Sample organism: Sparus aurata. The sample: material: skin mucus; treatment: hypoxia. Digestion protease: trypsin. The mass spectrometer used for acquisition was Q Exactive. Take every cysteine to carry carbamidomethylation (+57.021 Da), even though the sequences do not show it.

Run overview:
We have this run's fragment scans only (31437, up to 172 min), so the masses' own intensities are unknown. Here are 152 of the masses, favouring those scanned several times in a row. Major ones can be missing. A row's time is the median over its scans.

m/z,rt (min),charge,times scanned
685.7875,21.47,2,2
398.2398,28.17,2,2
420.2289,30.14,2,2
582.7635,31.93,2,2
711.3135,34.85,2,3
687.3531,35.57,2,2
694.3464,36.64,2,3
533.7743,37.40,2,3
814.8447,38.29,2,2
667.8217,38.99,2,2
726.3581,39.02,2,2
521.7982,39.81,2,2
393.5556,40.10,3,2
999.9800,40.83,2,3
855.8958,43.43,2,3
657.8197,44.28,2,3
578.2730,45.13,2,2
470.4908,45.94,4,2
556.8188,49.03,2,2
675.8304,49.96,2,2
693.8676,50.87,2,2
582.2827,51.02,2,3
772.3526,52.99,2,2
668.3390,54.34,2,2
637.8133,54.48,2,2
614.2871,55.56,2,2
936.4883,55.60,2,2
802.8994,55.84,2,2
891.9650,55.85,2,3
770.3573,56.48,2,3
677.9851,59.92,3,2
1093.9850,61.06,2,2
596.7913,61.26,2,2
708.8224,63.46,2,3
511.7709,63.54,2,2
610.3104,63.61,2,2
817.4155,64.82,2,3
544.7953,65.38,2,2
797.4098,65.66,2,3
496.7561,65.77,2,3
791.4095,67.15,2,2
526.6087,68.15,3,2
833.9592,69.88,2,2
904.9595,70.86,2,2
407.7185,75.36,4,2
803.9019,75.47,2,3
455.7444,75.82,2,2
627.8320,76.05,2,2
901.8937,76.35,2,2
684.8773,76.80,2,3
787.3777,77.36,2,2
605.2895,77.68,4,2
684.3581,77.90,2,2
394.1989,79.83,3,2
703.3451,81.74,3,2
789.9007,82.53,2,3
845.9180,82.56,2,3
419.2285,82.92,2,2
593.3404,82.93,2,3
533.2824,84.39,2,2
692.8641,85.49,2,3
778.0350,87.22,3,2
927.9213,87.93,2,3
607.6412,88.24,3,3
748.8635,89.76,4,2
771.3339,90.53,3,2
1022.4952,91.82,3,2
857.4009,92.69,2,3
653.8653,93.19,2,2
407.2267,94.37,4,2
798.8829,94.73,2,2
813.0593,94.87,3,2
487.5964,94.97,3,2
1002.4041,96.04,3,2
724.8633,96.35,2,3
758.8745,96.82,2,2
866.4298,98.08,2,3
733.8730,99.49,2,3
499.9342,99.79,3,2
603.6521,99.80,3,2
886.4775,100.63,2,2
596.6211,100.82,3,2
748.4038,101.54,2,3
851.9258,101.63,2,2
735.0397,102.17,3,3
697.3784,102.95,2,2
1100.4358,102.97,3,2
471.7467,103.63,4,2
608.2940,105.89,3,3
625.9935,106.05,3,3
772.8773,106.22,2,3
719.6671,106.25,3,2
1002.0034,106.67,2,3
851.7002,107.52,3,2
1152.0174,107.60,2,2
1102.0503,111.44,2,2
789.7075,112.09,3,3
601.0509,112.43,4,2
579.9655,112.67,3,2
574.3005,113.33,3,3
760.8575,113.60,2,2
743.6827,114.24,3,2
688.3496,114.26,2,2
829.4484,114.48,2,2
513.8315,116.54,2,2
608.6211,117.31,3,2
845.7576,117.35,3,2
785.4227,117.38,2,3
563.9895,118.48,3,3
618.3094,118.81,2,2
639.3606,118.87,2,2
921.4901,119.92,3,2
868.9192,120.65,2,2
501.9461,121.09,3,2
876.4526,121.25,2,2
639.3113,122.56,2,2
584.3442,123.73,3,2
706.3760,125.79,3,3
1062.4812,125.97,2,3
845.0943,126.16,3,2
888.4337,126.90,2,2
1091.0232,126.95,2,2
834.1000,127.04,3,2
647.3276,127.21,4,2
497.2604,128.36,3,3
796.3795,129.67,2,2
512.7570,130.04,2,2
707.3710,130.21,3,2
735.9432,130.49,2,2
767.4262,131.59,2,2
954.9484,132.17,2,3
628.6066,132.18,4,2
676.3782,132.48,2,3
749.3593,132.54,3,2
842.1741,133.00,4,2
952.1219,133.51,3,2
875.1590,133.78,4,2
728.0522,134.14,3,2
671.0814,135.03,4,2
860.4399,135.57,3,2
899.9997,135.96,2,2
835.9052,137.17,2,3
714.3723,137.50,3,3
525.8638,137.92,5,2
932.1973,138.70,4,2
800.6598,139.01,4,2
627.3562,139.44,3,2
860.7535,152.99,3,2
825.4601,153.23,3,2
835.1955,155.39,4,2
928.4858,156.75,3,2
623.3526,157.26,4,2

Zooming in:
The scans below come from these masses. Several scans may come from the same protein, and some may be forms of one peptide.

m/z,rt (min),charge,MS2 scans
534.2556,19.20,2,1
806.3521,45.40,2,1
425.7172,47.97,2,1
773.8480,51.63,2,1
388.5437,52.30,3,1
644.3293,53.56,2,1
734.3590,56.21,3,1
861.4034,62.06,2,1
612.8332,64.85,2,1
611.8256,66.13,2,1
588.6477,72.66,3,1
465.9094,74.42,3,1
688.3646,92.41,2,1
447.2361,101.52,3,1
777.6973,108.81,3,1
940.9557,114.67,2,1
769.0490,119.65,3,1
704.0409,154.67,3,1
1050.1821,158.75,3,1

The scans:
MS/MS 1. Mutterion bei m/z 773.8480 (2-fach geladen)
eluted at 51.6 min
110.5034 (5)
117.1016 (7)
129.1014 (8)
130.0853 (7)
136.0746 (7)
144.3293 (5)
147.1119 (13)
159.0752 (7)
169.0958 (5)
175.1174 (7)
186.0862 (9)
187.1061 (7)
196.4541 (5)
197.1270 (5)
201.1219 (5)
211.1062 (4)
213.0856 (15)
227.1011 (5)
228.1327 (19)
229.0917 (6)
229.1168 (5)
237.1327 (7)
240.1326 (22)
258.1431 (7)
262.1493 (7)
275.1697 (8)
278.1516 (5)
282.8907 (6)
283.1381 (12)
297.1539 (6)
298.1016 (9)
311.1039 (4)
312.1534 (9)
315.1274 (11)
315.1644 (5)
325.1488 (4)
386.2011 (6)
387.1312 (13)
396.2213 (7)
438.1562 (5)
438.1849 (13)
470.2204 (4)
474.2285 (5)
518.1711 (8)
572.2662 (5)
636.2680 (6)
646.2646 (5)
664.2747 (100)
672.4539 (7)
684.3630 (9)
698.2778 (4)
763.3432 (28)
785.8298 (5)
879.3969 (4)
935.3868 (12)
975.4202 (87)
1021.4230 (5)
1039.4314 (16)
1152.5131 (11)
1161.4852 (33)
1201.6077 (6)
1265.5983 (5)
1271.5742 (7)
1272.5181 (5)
Marked peaks:
147.11: y1+
278.15: y2+
438.18: y3+
664.27: y5+
763.34: y6+
975.42: y8+
1161.49: y10+
159.08: b2+
258.14: b3+
386.20: b4+
572.27: b6+
129.10: y1-H2O+
130.09: y1-NH3+
646.26: y5-H2O+
1272.52: y11-NH3+
636.27: y11-H2O++
240.13: b3-H2O+
169.10: internal SV-H2O
186.09: internal QG
187.11: internal SV
197.13: internal VP
213.09: internal PD
227.10: internal EP
228.13: internal VQ
297.15: internal SVQ-H2O
312.15: internal PDV
315.13: internal QGE
315.16: internal SVQ
387.13: internal PEC
518.17: internal PECM
698.28: internal PDVPEC
What it could be:
1) ASVQGEPDVPECMK (near certain)
From: Ubiquitin protein ligase E3 component n-recognin 4 (UBR4, A0A671TLH6)

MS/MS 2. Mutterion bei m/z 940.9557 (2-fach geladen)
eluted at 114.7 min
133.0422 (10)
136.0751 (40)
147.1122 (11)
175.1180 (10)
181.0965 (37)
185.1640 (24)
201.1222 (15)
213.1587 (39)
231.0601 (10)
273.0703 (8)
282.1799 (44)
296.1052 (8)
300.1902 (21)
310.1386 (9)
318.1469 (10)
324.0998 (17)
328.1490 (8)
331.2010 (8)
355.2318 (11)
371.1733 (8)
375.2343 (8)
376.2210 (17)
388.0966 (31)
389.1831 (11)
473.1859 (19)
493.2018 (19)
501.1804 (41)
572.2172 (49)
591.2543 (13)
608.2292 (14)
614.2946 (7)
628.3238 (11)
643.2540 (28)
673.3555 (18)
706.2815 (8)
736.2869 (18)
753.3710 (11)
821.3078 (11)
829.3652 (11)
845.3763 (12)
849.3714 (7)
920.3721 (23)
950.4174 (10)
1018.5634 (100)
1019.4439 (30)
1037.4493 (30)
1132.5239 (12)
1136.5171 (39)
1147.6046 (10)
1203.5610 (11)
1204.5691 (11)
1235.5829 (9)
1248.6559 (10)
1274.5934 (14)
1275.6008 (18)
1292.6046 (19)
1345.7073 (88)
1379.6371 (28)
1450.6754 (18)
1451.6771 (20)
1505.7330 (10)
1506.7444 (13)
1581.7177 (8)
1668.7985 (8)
Marked peaks:
493.20: y4+
608.23: y5+
736.29: y6+
849.37: y7+
950.42: y8+
1037.45: y9+
1136.52: y10+
1235.58: y11+
1292.60: y12+
1379.64: y13+
1450.68: y14+
1581.72: y15+
201.12: b2+
300.19: b3+
1019.44: y9-H2O+
1274.59: y12-H2O+
282.18: b3-H2O+
318.15: internal SVM
389.18: internal SVMA
136.08: imm Y
1275.60: y12-H2O+ iso1
1451.68: y14+ iso1
What it could be:
1) LSVMASGVVSTIQDHYSS (near certain)
From: ADP-ribosylation factor GTPase-activating protein 3 (ARFGAP3, A0A671VU95)
Apparently also in the isolation window: VIYCPTEPGNYIVSIR (2+), giving y1+ 175.12, b2+ 213.16, y3+ 375.23, b3+ 376.22, y9+ 1018.56, y10+ 1147.60, y11+ 1248.66, y12+ 1345.71, y13+ 1505.73, y14+ 1668.80

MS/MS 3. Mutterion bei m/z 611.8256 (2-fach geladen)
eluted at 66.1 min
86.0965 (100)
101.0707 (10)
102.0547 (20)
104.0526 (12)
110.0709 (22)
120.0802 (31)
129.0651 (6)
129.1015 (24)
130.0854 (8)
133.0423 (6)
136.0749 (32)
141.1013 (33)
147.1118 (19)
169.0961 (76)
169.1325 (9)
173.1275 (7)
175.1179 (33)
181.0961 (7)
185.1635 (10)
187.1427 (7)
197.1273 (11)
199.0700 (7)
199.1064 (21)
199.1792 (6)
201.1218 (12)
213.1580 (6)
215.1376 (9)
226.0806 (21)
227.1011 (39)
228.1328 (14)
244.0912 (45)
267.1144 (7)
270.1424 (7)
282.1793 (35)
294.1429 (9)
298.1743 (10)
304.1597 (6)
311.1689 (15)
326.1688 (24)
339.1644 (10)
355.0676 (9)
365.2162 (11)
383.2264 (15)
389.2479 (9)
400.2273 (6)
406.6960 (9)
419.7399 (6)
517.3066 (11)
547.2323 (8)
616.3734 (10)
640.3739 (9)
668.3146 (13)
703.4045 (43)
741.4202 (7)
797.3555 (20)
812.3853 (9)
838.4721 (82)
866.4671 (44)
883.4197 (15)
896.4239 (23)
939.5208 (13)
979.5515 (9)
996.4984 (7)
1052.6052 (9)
Marked peaks:
175.12: y1+
389.25: y3+
517.31: y4+
616.37: y5+
703.40: y6+
866.47: y7+
979.55: y8+
244.09: b2+
226.08: b2-H2O+
339.16: b3-H2O+
102.05: a1+
86.10: imm L/I
101.07: imm Q
136.07: imm Y
What it could be:
1) ENIYSVQTLR (near certain)
From: Epsin 3 (EPN3, A0A671YZP8)

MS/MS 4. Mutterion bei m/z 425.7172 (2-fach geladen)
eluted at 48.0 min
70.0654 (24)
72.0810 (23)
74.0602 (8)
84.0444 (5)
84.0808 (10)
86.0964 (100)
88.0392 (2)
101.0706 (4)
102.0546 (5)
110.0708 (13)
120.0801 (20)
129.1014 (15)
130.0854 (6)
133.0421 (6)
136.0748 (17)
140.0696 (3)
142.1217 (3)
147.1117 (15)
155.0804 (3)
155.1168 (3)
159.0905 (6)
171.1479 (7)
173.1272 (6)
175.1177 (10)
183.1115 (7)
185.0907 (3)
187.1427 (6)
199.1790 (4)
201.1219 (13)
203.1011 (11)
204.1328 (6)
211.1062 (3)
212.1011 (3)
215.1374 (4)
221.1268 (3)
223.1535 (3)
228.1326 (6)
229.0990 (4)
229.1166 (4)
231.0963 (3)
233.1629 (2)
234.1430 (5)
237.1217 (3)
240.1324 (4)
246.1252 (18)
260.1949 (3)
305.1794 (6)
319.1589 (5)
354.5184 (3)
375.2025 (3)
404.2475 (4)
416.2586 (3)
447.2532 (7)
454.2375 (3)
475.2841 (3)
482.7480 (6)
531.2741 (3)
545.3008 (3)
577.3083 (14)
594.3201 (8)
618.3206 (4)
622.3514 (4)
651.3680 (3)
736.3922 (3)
Marked peaks:
175.12: y1+
577.31: y5+
133.04: a1+
246.13: a2+
86.10: imm L/I
What it could be:
1) CLSAMIR (toss-up)
From: 2'-deoxynucleoside 5'-phosphate N-hydrolase 1 (DNPH1, A0A671Y4A6), if the peptide is right
Apparently also in the isolation window: LNFAVASK (2+), giving y1+ 147.11, b2+ 228.13, y2+ 234.14, y3+ 305.18, b3+ 375.20, y4+ 404.25, y5+ 475.28, y6+ 622.35

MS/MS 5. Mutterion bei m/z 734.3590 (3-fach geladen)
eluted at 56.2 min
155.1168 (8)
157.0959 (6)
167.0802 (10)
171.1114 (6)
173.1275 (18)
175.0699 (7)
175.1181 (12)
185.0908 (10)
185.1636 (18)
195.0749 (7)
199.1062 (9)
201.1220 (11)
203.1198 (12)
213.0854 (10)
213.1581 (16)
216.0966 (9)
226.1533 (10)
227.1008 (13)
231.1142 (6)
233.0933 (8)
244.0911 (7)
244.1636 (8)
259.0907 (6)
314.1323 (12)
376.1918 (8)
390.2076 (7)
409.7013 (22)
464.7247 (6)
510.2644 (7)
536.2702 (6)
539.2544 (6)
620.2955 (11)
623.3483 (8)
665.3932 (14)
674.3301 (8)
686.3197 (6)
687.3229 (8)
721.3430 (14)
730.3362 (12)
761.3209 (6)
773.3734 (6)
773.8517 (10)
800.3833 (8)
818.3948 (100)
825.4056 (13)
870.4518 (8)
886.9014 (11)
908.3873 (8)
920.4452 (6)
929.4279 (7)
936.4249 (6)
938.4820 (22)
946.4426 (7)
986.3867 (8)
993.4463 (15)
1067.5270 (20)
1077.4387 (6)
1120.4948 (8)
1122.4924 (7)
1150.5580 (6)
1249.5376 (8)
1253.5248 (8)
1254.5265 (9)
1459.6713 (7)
Marked peaks:
175.12: y1+
390.21: y3+
620.30: y5+
721.34: y6+
818.39: y7+
409.70: y7++
201.12: b2+
510.26: b5+
623.35: b6+
825.41: b8+
938.48: b9+
1067.53: b10+
800.38: y7-H2O+
929.43: y8-NH3+
464.72: y8-H2O++
1150.56: b11-H2O+
173.13: a2+
171.11: internal PT-CO
199.11: internal PT
216.10: internal SQ
What it could be:
1) TVTAHLSDLETSQPTTESQR (near certain)
From: Spartin a (SPART, A0A671WUU1)

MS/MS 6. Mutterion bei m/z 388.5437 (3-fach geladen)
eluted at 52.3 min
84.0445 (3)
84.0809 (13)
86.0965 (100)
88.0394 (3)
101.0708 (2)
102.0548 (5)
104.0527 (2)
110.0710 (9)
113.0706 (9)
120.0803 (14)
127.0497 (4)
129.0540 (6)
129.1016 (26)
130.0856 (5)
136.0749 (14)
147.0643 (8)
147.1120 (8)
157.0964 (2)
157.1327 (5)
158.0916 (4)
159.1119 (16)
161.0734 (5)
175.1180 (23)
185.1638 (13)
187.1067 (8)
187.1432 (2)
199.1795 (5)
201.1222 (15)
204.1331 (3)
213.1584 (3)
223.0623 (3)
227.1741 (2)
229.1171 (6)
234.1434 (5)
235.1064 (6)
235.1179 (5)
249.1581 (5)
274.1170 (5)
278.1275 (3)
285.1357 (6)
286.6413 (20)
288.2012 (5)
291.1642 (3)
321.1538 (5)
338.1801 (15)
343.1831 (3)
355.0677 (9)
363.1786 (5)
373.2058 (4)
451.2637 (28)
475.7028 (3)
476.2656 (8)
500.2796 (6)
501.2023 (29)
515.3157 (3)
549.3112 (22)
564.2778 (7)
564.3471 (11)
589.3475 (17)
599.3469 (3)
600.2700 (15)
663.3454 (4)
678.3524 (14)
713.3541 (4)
Marked peaks:
175.12: y1+
338.18: y2+
451.26: y3+
564.35: y4+
501.20: b5+
600.27: b6+
713.35: b7+
158.09: y1-NH3+
321.15: y2-NH3+
86.10: imm L/I
88.04: imm D
136.07: imm Y
What it could be:
1) GGRDDVLLYR (near certain)
From: 2'-deoxynucleoside 5'-phosphate N-hydrolase 1 (DNPH1, A0A671Y4A6)

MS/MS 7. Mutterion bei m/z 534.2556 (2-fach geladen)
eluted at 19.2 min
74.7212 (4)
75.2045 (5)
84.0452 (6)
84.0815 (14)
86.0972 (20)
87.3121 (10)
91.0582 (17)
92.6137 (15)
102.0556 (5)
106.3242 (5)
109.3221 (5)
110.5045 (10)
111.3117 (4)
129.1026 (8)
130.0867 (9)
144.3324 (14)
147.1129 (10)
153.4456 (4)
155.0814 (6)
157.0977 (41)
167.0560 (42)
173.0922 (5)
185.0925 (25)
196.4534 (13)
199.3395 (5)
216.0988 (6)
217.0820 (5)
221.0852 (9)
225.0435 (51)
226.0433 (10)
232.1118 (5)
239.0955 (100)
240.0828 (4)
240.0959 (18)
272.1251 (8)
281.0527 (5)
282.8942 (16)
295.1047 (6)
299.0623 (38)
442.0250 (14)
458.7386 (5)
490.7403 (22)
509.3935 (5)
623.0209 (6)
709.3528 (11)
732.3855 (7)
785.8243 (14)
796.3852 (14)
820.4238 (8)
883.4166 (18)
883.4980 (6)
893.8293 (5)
Marked peaks:
147.11: y1+
709.35: y7+
796.39: y8+
883.42: y9+
490.74: y10++
185.09: b2+
272.13: b3+
129.10: y1-H2O+
130.09: y1-NH3+
732.39: y8-CH4SO+
458.74: y10-CH4SO++
157.10: a2+
84.08: imm K-NH3
86.10: imm L/I
What it could be:
1) SPSSGM(+15.99)GSTLK (near certain)
From: Ubiquitin protein ligase E3 component n-recognin 4 (UBR4, A0A671TLH6)

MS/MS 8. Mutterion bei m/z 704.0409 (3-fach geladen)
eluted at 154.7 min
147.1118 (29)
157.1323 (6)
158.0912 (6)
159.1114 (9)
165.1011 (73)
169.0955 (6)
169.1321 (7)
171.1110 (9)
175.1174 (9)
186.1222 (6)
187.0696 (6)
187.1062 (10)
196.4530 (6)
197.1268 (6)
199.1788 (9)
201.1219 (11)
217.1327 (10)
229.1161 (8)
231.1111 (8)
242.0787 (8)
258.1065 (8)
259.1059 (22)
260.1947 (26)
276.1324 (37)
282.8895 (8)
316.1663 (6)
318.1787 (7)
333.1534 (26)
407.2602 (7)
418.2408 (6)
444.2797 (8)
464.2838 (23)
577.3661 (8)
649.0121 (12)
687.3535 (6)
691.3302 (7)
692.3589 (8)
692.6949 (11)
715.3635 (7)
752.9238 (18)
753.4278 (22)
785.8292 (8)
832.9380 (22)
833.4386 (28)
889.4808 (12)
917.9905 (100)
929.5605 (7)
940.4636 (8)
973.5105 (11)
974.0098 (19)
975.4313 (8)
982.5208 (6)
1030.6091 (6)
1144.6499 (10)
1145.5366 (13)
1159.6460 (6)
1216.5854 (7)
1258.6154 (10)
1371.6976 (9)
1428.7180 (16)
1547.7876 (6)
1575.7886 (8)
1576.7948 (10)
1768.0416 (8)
Marked peaks:
147.11: y1+
260.19: y2+
407.26: y3+
464.28: y4+
577.37: y5+
1144.65: y10+
752.92: y13++
832.94: y14++
889.48: y15++
917.99: y16++
276.13: b2+
333.15: b3+
259.11: b2-NH3+
1145.54: b10-NH3+
169.13: internal PV-CO
171.11: internal GL
197.13: internal PV
201.12: internal VE-CO
229.12: internal VE
318.18: internal LGF
753.43: y13++ iso1
833.44: y14++ iso1
What it could be:
1) FQGLCGFRPVEEILGFLK (near certain)
From: Mannose-6-phosphate isomerase (MPI, A0A671X7M3)

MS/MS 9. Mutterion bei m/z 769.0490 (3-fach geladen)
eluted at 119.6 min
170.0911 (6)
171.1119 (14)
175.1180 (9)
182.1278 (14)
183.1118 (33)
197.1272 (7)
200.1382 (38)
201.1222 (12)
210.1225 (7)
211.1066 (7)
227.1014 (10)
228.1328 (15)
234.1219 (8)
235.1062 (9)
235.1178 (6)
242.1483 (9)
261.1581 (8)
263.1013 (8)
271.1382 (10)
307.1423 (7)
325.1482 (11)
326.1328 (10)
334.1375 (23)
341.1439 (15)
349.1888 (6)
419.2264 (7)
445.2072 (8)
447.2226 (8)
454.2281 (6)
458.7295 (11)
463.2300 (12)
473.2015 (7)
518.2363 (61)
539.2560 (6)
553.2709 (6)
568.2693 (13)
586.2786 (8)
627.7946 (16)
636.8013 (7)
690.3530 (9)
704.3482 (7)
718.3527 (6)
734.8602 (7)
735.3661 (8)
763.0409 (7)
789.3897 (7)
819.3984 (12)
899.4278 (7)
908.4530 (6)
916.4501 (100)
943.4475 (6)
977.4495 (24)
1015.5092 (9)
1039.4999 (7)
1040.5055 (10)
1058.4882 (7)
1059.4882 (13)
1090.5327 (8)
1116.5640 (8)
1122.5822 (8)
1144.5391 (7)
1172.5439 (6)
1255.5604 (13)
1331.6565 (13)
Marked peaks:
349.19: y3+
463.23: y4+
690.35: y6+
819.40: y7+
916.45: y8+
458.73: y8++
1015.51: y9+
1116.56: y10+
1331.66: y12+
734.86: y13++
908.45: y16++
1039.50: y18++
228.13: b2+
201.12: y2-NH3+
899.43: y8-NH3+
210.12: b2-H2O+
211.11: b2-NH3+
325.15: b3-H2O+
326.13: b3-NH3+
473.20: b4-NH3+
586.28: b10-H2O++
636.80: b11-H2O++
200.14: a2+
763.04: precursor-H2O+++
197.13: internal VP
227.10: internal PE
235.11: internal FS
263.10: internal DF
341.14: internal PEN
454.23: internal PENL
568.27: internal PENLN
735.37: y13++ iso1
What it could be:
1) QVDFFSLHSQTVPENLNMAK (near certain)
From: ADP-ribosylation factor GTPase-activating protein 3 (ARFGAP3, A0A671VU95)

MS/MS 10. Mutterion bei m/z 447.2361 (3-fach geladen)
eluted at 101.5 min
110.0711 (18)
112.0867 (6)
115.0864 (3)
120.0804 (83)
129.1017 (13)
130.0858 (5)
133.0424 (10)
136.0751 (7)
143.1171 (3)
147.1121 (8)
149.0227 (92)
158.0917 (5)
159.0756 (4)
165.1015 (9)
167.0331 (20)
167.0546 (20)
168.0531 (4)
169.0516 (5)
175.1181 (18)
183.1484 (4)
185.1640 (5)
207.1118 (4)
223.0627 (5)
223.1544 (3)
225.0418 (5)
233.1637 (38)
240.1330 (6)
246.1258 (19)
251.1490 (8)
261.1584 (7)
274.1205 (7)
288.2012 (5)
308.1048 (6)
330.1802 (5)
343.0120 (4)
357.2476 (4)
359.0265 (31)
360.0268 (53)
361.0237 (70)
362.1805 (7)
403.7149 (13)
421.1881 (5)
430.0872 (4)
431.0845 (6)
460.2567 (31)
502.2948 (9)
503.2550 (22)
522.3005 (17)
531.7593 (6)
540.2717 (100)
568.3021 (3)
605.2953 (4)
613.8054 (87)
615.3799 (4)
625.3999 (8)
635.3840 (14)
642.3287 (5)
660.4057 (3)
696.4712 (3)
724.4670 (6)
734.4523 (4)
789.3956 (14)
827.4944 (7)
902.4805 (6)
Marked peaks:
175.12: y1+
503.26: y5+
330.18: y6++
403.71: y7++
460.26: y8++
540.27: y9++
613.81: y10++
261.16: b2+
421.19: b3+
158.09: y1-NH3+
642.33: y6-NH3+
789.40: y7-NH3+
902.48: y8-NH3+
531.76: y9-NH3++
605.30: y10-NH3++
233.16: a2+
246.13: internal CL-CO
274.12: internal CL
308.10: internal FC
112.09: imm R-NH3
120.08: imm F
133.04: imm C(cam)
What it could be:
1) IFCLFRPSSGR (near certain)
From: 2'-deoxynucleoside 5'-phosphate N-hydrolase 1 (DNPH1, A0A671Y4A6)

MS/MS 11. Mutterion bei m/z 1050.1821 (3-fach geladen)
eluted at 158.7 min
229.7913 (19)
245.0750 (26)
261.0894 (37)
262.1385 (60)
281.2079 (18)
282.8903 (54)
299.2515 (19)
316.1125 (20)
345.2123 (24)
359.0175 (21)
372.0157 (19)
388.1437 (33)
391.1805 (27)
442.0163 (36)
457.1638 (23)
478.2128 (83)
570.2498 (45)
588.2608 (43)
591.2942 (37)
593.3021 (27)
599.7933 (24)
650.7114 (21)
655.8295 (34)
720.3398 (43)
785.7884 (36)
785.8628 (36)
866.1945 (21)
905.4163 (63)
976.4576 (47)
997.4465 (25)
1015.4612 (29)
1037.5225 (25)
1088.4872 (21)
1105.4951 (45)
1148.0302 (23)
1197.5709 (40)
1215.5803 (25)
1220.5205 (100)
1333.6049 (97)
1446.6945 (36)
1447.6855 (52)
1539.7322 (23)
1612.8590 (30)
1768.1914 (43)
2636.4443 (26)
Marked peaks:
262.14: y2+
391.18: y3+
478.21: y4+
591.29: y5+
720.34: y6+
905.42: y8+
976.46: y9+
1105.50: y10+
1220.52: y11+
1333.60: y12+
1446.69: y13+
388.14: b5+
588.26: b7+
1015.46: b11+
1215.58: b13+
457.16: b6-H2O+
570.25: b7-H2O+
997.45: b11-H2O+
1197.57: b13-H2O+
245.08: internal DE
261.09: internal ME
316.11: internal DEA
1447.69: y13+ iso1
What it could be:
1) DSGGASIAEQVLSIMEIILDEANAEISEDK at M+1 (near certain)
From: Ubiquitin protein ligase E3 component n-recognin 4 (UBR4, A0A671TLH6)

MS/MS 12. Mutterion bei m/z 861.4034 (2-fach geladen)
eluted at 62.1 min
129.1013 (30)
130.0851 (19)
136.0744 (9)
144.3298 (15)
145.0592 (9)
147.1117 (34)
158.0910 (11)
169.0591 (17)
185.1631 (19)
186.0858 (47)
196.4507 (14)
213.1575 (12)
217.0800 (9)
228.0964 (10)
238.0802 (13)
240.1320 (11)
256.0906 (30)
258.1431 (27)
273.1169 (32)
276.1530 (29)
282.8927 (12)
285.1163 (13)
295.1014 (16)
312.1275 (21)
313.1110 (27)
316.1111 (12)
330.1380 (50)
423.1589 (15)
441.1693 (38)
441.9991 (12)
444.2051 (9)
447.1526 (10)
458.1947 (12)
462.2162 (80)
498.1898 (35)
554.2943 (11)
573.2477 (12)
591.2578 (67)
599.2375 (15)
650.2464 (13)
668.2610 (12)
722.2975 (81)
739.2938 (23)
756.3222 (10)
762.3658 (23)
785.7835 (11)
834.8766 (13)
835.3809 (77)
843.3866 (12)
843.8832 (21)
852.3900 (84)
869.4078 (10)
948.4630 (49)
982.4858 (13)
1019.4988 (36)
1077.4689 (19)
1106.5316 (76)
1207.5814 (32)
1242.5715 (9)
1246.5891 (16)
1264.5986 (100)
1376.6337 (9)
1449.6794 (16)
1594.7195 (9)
Marked peaks:
147.11: y1+
276.15: y2+
462.22: y4+
591.26: y5+
722.30: y6+
835.38: y7+
948.46: y8+
1019.50: y9+
1106.53: y10+
1207.58: y11+
1264.60: y12+
1449.68: y14+
186.09: b2+
273.12: b3+
330.14: b4+
458.19: b5+
129.10: y1-H2O+
130.09: y1-NH3+
258.14: y2-H2O+
444.21: y4-H2O+
573.25: y5-H2O+
1246.59: y12-H2O+
169.06: b2-NH3+
256.09: b3-NH3+
312.13: b4-H2O+
313.11: b4-NH3+
441.17: b5-NH3+
498.19: b6-NH3+
599.24: b7-NH3+
756.32: b9-H2O+
869.41: b10-H2O+
982.49: b11-H2O+
1242.57: b13-H2O+
158.09: a2+
852.39: precursor-H2O++
145.06: internal GS
316.11: internal EGE
447.15: internal MEGE
What it could be:
1) QGSGQGTSALLMEGEEK (near certain)
From: Ubiquitin protein ligase E3 component n-recognin 4 (UBR4, A0A671TLH6)

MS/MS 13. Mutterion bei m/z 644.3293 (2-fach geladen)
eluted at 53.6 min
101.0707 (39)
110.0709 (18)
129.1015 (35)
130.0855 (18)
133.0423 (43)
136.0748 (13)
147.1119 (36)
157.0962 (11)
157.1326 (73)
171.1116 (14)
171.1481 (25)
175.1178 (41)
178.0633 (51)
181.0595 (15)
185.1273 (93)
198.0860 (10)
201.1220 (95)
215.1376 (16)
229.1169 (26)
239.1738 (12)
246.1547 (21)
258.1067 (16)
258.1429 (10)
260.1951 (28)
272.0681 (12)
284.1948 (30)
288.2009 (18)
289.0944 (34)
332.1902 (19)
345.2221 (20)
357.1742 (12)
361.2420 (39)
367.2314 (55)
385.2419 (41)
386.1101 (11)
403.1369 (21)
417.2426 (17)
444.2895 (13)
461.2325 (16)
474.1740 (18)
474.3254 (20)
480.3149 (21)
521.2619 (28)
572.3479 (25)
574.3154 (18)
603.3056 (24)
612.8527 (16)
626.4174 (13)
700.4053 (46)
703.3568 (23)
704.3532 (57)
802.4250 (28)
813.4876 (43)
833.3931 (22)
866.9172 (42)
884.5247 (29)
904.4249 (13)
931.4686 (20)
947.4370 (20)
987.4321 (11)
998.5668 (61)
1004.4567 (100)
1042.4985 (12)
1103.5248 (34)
Marked peaks:
175.12: y1+
288.20: y2+
417.24: y3+
603.31: y5+
704.35: y6+
833.39: y7+
947.44: y8+
1004.46: y9+
1103.52: y10+
185.13: b2+
284.19: b3+
987.43: y9-NH3+
157.13: a2+
What it could be:
1) ALVGNETADELR (near certain)
From: Mannose-6-phosphate isomerase (MPI, A0A671X7M3)

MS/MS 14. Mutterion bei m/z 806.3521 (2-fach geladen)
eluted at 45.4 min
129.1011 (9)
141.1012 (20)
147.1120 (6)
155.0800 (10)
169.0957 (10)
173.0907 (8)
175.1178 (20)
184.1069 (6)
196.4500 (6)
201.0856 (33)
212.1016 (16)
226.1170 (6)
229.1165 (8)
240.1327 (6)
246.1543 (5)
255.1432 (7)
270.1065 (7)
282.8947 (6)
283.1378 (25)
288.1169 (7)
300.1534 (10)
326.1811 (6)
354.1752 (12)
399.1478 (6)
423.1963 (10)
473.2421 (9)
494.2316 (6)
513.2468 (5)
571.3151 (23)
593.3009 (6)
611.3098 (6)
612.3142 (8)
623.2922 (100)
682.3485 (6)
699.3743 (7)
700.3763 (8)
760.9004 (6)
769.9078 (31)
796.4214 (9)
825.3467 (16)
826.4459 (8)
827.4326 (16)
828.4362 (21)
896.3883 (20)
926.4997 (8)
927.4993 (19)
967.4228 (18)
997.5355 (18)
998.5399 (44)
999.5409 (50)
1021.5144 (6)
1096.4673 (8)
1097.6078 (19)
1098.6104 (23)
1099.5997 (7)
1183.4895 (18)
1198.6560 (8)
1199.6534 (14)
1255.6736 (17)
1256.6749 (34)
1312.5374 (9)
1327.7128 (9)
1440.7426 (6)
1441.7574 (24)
Marked peaks:
175.12: y1+
623.29: y5+
825.35: y7+
896.39: y8+
967.42: y9+
1096.47: y10+
1183.49: y11+
1312.54: y12+
201.09: b2+
300.15: b3+
173.09: a2+
270.11: internal DPG
288.12: internal SEA
What it could be:
1) AEVESEAASDPGMYR (near certain)
From: tRNA (uracil(54)-C(5))-methyltransferase (TRMT2A, A0A671YJT8)

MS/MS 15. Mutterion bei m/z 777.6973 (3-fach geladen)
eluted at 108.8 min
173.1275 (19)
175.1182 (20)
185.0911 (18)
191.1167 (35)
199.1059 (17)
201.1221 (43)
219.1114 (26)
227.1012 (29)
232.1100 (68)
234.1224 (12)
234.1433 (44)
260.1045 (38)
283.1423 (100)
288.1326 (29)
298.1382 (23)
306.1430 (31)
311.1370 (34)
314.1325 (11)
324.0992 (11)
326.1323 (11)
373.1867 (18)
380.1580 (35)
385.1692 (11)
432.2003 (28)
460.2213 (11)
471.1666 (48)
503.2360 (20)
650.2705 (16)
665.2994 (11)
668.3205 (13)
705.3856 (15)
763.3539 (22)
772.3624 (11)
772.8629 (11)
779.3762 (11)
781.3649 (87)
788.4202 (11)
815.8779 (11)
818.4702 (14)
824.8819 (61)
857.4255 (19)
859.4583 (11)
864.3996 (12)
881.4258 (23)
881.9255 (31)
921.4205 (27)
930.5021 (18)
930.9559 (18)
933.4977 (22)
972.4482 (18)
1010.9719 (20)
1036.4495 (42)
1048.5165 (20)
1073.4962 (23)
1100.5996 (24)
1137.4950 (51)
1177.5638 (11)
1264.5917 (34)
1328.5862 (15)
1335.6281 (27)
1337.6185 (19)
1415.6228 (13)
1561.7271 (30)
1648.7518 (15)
Marked peaks:
234.14: y2+
705.39: y6+
818.47: y7+
933.50: y8+
1048.52: y9+
1177.56: y10+
1264.59: y11+
1335.63: y12+
668.32: y12++
1561.73: y14+
781.36: y14++
1648.75: y15+
824.88: y15++
881.43: y16++
930.96: y17++
1010.97: y18++
311.14: b2+
471.17: b3+
772.36: y14-H2O++
815.88: y15-H2O++
283.14: a2+
173.13: internal LS-CO
185.09: internal SP
199.11: internal PE-CO
201.12: internal LS
227.10: internal PE
232.11: internal CV-CO
260.10: internal CV
298.14: internal PEA
314.13: internal SPE
324.10: internal YC
373.19: internal CVL
385.17: internal SPEA
460.22: internal CVLS
772.86: y14-H2O++ iso1
881.93: y16++ iso1
What it could be:
1) FYCVLSPEASEDDISRLDSK (near certain)
From: Ubiquitin protein ligase E3 component n-recognin 4 (UBR4, A0A671TLH6)

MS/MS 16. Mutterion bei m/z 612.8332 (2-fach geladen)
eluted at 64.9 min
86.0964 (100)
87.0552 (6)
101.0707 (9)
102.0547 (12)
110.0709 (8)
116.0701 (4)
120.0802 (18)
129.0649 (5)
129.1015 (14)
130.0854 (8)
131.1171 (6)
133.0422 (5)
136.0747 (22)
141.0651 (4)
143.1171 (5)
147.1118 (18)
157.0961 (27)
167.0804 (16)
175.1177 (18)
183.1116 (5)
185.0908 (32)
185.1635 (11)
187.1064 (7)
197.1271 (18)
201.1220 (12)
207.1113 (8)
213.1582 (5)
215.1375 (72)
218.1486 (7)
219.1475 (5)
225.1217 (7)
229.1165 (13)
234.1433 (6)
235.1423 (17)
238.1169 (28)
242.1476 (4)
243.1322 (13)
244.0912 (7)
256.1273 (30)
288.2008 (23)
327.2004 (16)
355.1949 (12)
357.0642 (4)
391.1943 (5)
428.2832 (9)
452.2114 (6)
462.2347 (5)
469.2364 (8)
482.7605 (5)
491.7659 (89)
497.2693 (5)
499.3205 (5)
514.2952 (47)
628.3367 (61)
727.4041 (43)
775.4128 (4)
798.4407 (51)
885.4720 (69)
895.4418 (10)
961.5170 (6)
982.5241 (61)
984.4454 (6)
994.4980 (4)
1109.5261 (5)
Marked peaks:
175.12: y1+
288.20: y2+
514.30: y4+
628.34: y5+
727.40: y6+
798.44: y7+
885.47: y8+
982.52: y9+
491.77: y9++
243.13: b2+
497.27: y4-NH3+
482.76: y9-H2O++
225.12: b2-H2O+
102.05: a1+
215.14: a2+
157.10: internal PS-CO
167.08: internal PS-H2O
185.09: internal PS
238.12: internal PSA-H2O
256.13: internal PSA
355.19: internal PSAV
469.24: internal PSAVN
86.10: imm L/I
87.06: imm N
What it could be:
1) ELPSAVNPELR (near certain)
From: Ubiquitin protein ligase E3 component n-recognin 4 (UBR4, A0A671TLH6)

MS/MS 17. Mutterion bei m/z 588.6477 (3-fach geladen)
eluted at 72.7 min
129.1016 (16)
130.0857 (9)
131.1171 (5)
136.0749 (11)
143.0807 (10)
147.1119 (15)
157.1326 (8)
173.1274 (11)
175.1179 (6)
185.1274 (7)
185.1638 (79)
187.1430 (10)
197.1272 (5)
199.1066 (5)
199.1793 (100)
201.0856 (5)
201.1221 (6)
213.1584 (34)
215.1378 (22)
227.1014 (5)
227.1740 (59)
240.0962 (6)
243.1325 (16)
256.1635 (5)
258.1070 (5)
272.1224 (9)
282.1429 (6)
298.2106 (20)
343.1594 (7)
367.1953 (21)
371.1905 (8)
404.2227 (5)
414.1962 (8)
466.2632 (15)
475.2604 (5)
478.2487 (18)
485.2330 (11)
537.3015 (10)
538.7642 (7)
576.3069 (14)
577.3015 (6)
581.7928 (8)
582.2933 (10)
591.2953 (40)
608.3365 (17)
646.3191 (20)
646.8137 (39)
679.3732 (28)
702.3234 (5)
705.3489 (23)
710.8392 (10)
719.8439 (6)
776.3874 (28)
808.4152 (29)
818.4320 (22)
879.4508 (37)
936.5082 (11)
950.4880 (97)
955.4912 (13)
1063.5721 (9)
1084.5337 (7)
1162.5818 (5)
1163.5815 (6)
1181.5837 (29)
Marked peaks:
175.12: y1+
404.22: y4+
475.26: y5+
576.31: y6+
705.35: y7+
818.43: y8+
955.49: y9+
478.25: y9++
1084.53: y10+
1181.58: y11+
591.30: y11++
719.84: y13++
776.39: y14++
213.16: b2+
1163.58: y11-H2O+
582.29: y11-H2O++
646.32: y12-H2O++
646.81: y12-NH3++
710.84: y13-H2O++
185.16: a2+
371.19: internal LEQ
What it could be:
1) LVLEQPEHLETAATGR (near certain)
From: Biotinidase (BTD, A0A671TH32)
Apparently also in the isolation window: LLAAEAAAVGYK (2+), giving y1+ 147.11, b2+ 227.17, b3+ 298.21, y3+ 367.20, y4+ 466.26, y5+ 537.30, y6+ 608.34, y7+ 679.37, y8+ 808.42, y9+ 879.45, y10+ 950.49, y11+ 1063.57

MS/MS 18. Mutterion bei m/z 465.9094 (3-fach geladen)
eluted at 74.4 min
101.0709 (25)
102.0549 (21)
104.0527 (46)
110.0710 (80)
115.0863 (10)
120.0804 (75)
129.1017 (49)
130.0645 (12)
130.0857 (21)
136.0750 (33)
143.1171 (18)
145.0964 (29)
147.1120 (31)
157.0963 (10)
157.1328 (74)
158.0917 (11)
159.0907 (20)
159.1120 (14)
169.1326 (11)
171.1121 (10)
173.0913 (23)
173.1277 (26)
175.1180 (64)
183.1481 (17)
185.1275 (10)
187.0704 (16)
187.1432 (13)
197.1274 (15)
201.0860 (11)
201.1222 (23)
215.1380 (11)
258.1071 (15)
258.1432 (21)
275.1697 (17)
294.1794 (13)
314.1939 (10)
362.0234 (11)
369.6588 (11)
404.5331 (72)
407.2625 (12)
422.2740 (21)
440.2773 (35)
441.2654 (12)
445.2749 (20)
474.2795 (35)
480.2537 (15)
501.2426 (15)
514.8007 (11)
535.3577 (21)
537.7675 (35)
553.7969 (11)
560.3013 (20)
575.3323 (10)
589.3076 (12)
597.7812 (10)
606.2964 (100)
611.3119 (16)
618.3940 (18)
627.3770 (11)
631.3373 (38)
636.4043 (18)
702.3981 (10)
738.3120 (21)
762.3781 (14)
Marked peaks:
175.12: y1+
474.28: y3+
589.31: y4+
480.25: y7++
537.77: y8++
606.30: y9++
404.53: y9+++
185.13: b2+
158.09: y1-NH3+
597.78: y9-NH3++
157.13: a2+
110.07: imm H
159.09: imm W
What it could be:
1) AIHDRDVDWLR (near certain)
From: 2'-deoxynucleoside 5'-phosphate N-hydrolase 1 (DNPH1, A0A671Y4A6)

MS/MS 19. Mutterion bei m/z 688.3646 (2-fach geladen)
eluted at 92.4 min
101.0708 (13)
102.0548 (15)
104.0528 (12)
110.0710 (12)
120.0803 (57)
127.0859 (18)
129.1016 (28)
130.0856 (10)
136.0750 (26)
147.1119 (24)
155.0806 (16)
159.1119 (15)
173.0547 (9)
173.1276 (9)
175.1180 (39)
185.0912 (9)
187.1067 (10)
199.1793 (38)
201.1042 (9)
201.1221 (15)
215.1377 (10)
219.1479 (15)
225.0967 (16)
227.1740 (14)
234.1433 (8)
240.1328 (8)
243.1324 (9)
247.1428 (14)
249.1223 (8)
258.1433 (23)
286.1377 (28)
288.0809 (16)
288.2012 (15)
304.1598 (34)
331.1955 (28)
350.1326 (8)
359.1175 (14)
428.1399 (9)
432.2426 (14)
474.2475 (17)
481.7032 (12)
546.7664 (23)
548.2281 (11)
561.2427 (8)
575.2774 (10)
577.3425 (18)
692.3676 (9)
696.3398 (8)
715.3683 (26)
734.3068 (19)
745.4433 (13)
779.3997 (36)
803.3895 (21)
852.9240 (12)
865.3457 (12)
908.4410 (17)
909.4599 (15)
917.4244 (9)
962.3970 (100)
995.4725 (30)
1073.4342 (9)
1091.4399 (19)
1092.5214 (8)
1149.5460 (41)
Marked peaks:
175.12: y1+
577.34: y5+
692.37: y6+
779.40: y7+
908.44: y8+
995.47: y9+
1092.52: y10+
546.77: y10++
1149.55: y11+
575.28: y11++
227.17: b2+
199.18: a2+
102.05: imm E
120.08: imm F
What it could be:
1) ILGPSESDAFLAR (near certain)
From: Ubiquitin protein ligase E3 component n-recognin 4 (UBR4, A0A671TLH6)
Apparently also in the isolation window: DGIEPMWEDER (2+), giving b2+ 173.05, b3+ 286.14, y2+ 304.16, y4+ 548.23, y5+ 734.31, y6+ 865.35, y7+ 962.40, y8+ 1091.44

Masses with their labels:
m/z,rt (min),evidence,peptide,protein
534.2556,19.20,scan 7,SPSSGM(+15.99)GSTLK,UBR4
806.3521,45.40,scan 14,AEVESEAASDPGMYR,TRMT2A
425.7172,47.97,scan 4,CLSAMIR (only a guess),"DNPH1, if the peptide is right"
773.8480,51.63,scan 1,ASVQGEPDVPECMK,UBR4
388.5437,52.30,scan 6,GGRDDVLLYR,DNPH1
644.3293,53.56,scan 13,ALVGNETADELR,MPI
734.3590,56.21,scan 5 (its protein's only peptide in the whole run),TVTAHLSDLETSQPTTESQR,SPART (rests on one peptide)
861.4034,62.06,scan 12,QGSGQGTSALLMEGEEK,UBR4
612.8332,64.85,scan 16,ELPSAVNPELR,UBR4
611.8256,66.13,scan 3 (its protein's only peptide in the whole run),ENIYSVQTLR,EPN3 (rests on one peptide)
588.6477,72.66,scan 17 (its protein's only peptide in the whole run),LVLEQPEHLETAATGR,BTD (rests on one peptide)
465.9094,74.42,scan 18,AIHDRDVDWLR,DNPH1
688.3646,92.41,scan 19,ILGPSESDAFLAR,UBR4
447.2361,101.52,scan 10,IFCLFRPSSGR,DNPH1
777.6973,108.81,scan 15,FYCVLSPEASEDDISRLDSK,UBR4
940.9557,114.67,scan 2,LSVMASGVVSTIQDHYSS,ARFGAP3
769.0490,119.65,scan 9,QVDFFSLHSQTVPENLNMAK,ARFGAP3
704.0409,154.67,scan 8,FQGLCGFRPVEEILGFLK,MPI
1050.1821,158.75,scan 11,DSGGASIAEQVLSIMEIILDEANAEISEDK at M+1,UBR4

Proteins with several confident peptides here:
- Scans 1, 7, 11, 12, 15, 16 and 19: 7 peptides of Ubiquitin protein ligase E3 component n-recognin 4 (UBR4, A0A671TLH6). These scans cover residues 158-168, 747-760, 909-928, 1307-1319, 1578-1594, 1697-1707 and 4495-4524 of its 5093 residues.
- Scans 2 and 9: 2 peptides of ADP-ribosylation factor GTPase-activating protein 3 (ARFGAP3, A0A671VU95). These scans cover residues 149-168 and 511-528 of its 528 residues.
- Scans 6, 10 and 18: 3 peptides of 2'-deoxynucleoside 5'-phosphate N-hydrolase 1 (DNPH1, A0A671Y4A6). These scans cover residues 24-33, 69-79 and 109-119 of its 158 residues. Scan 4 may belong here too.
- Scans 8 and 13: 2 peptides of Mannose-6-phosphate isomerase (MPI, A0A671X7M3). These scans cover residues 145-162 and 169-180 of its 422 residues.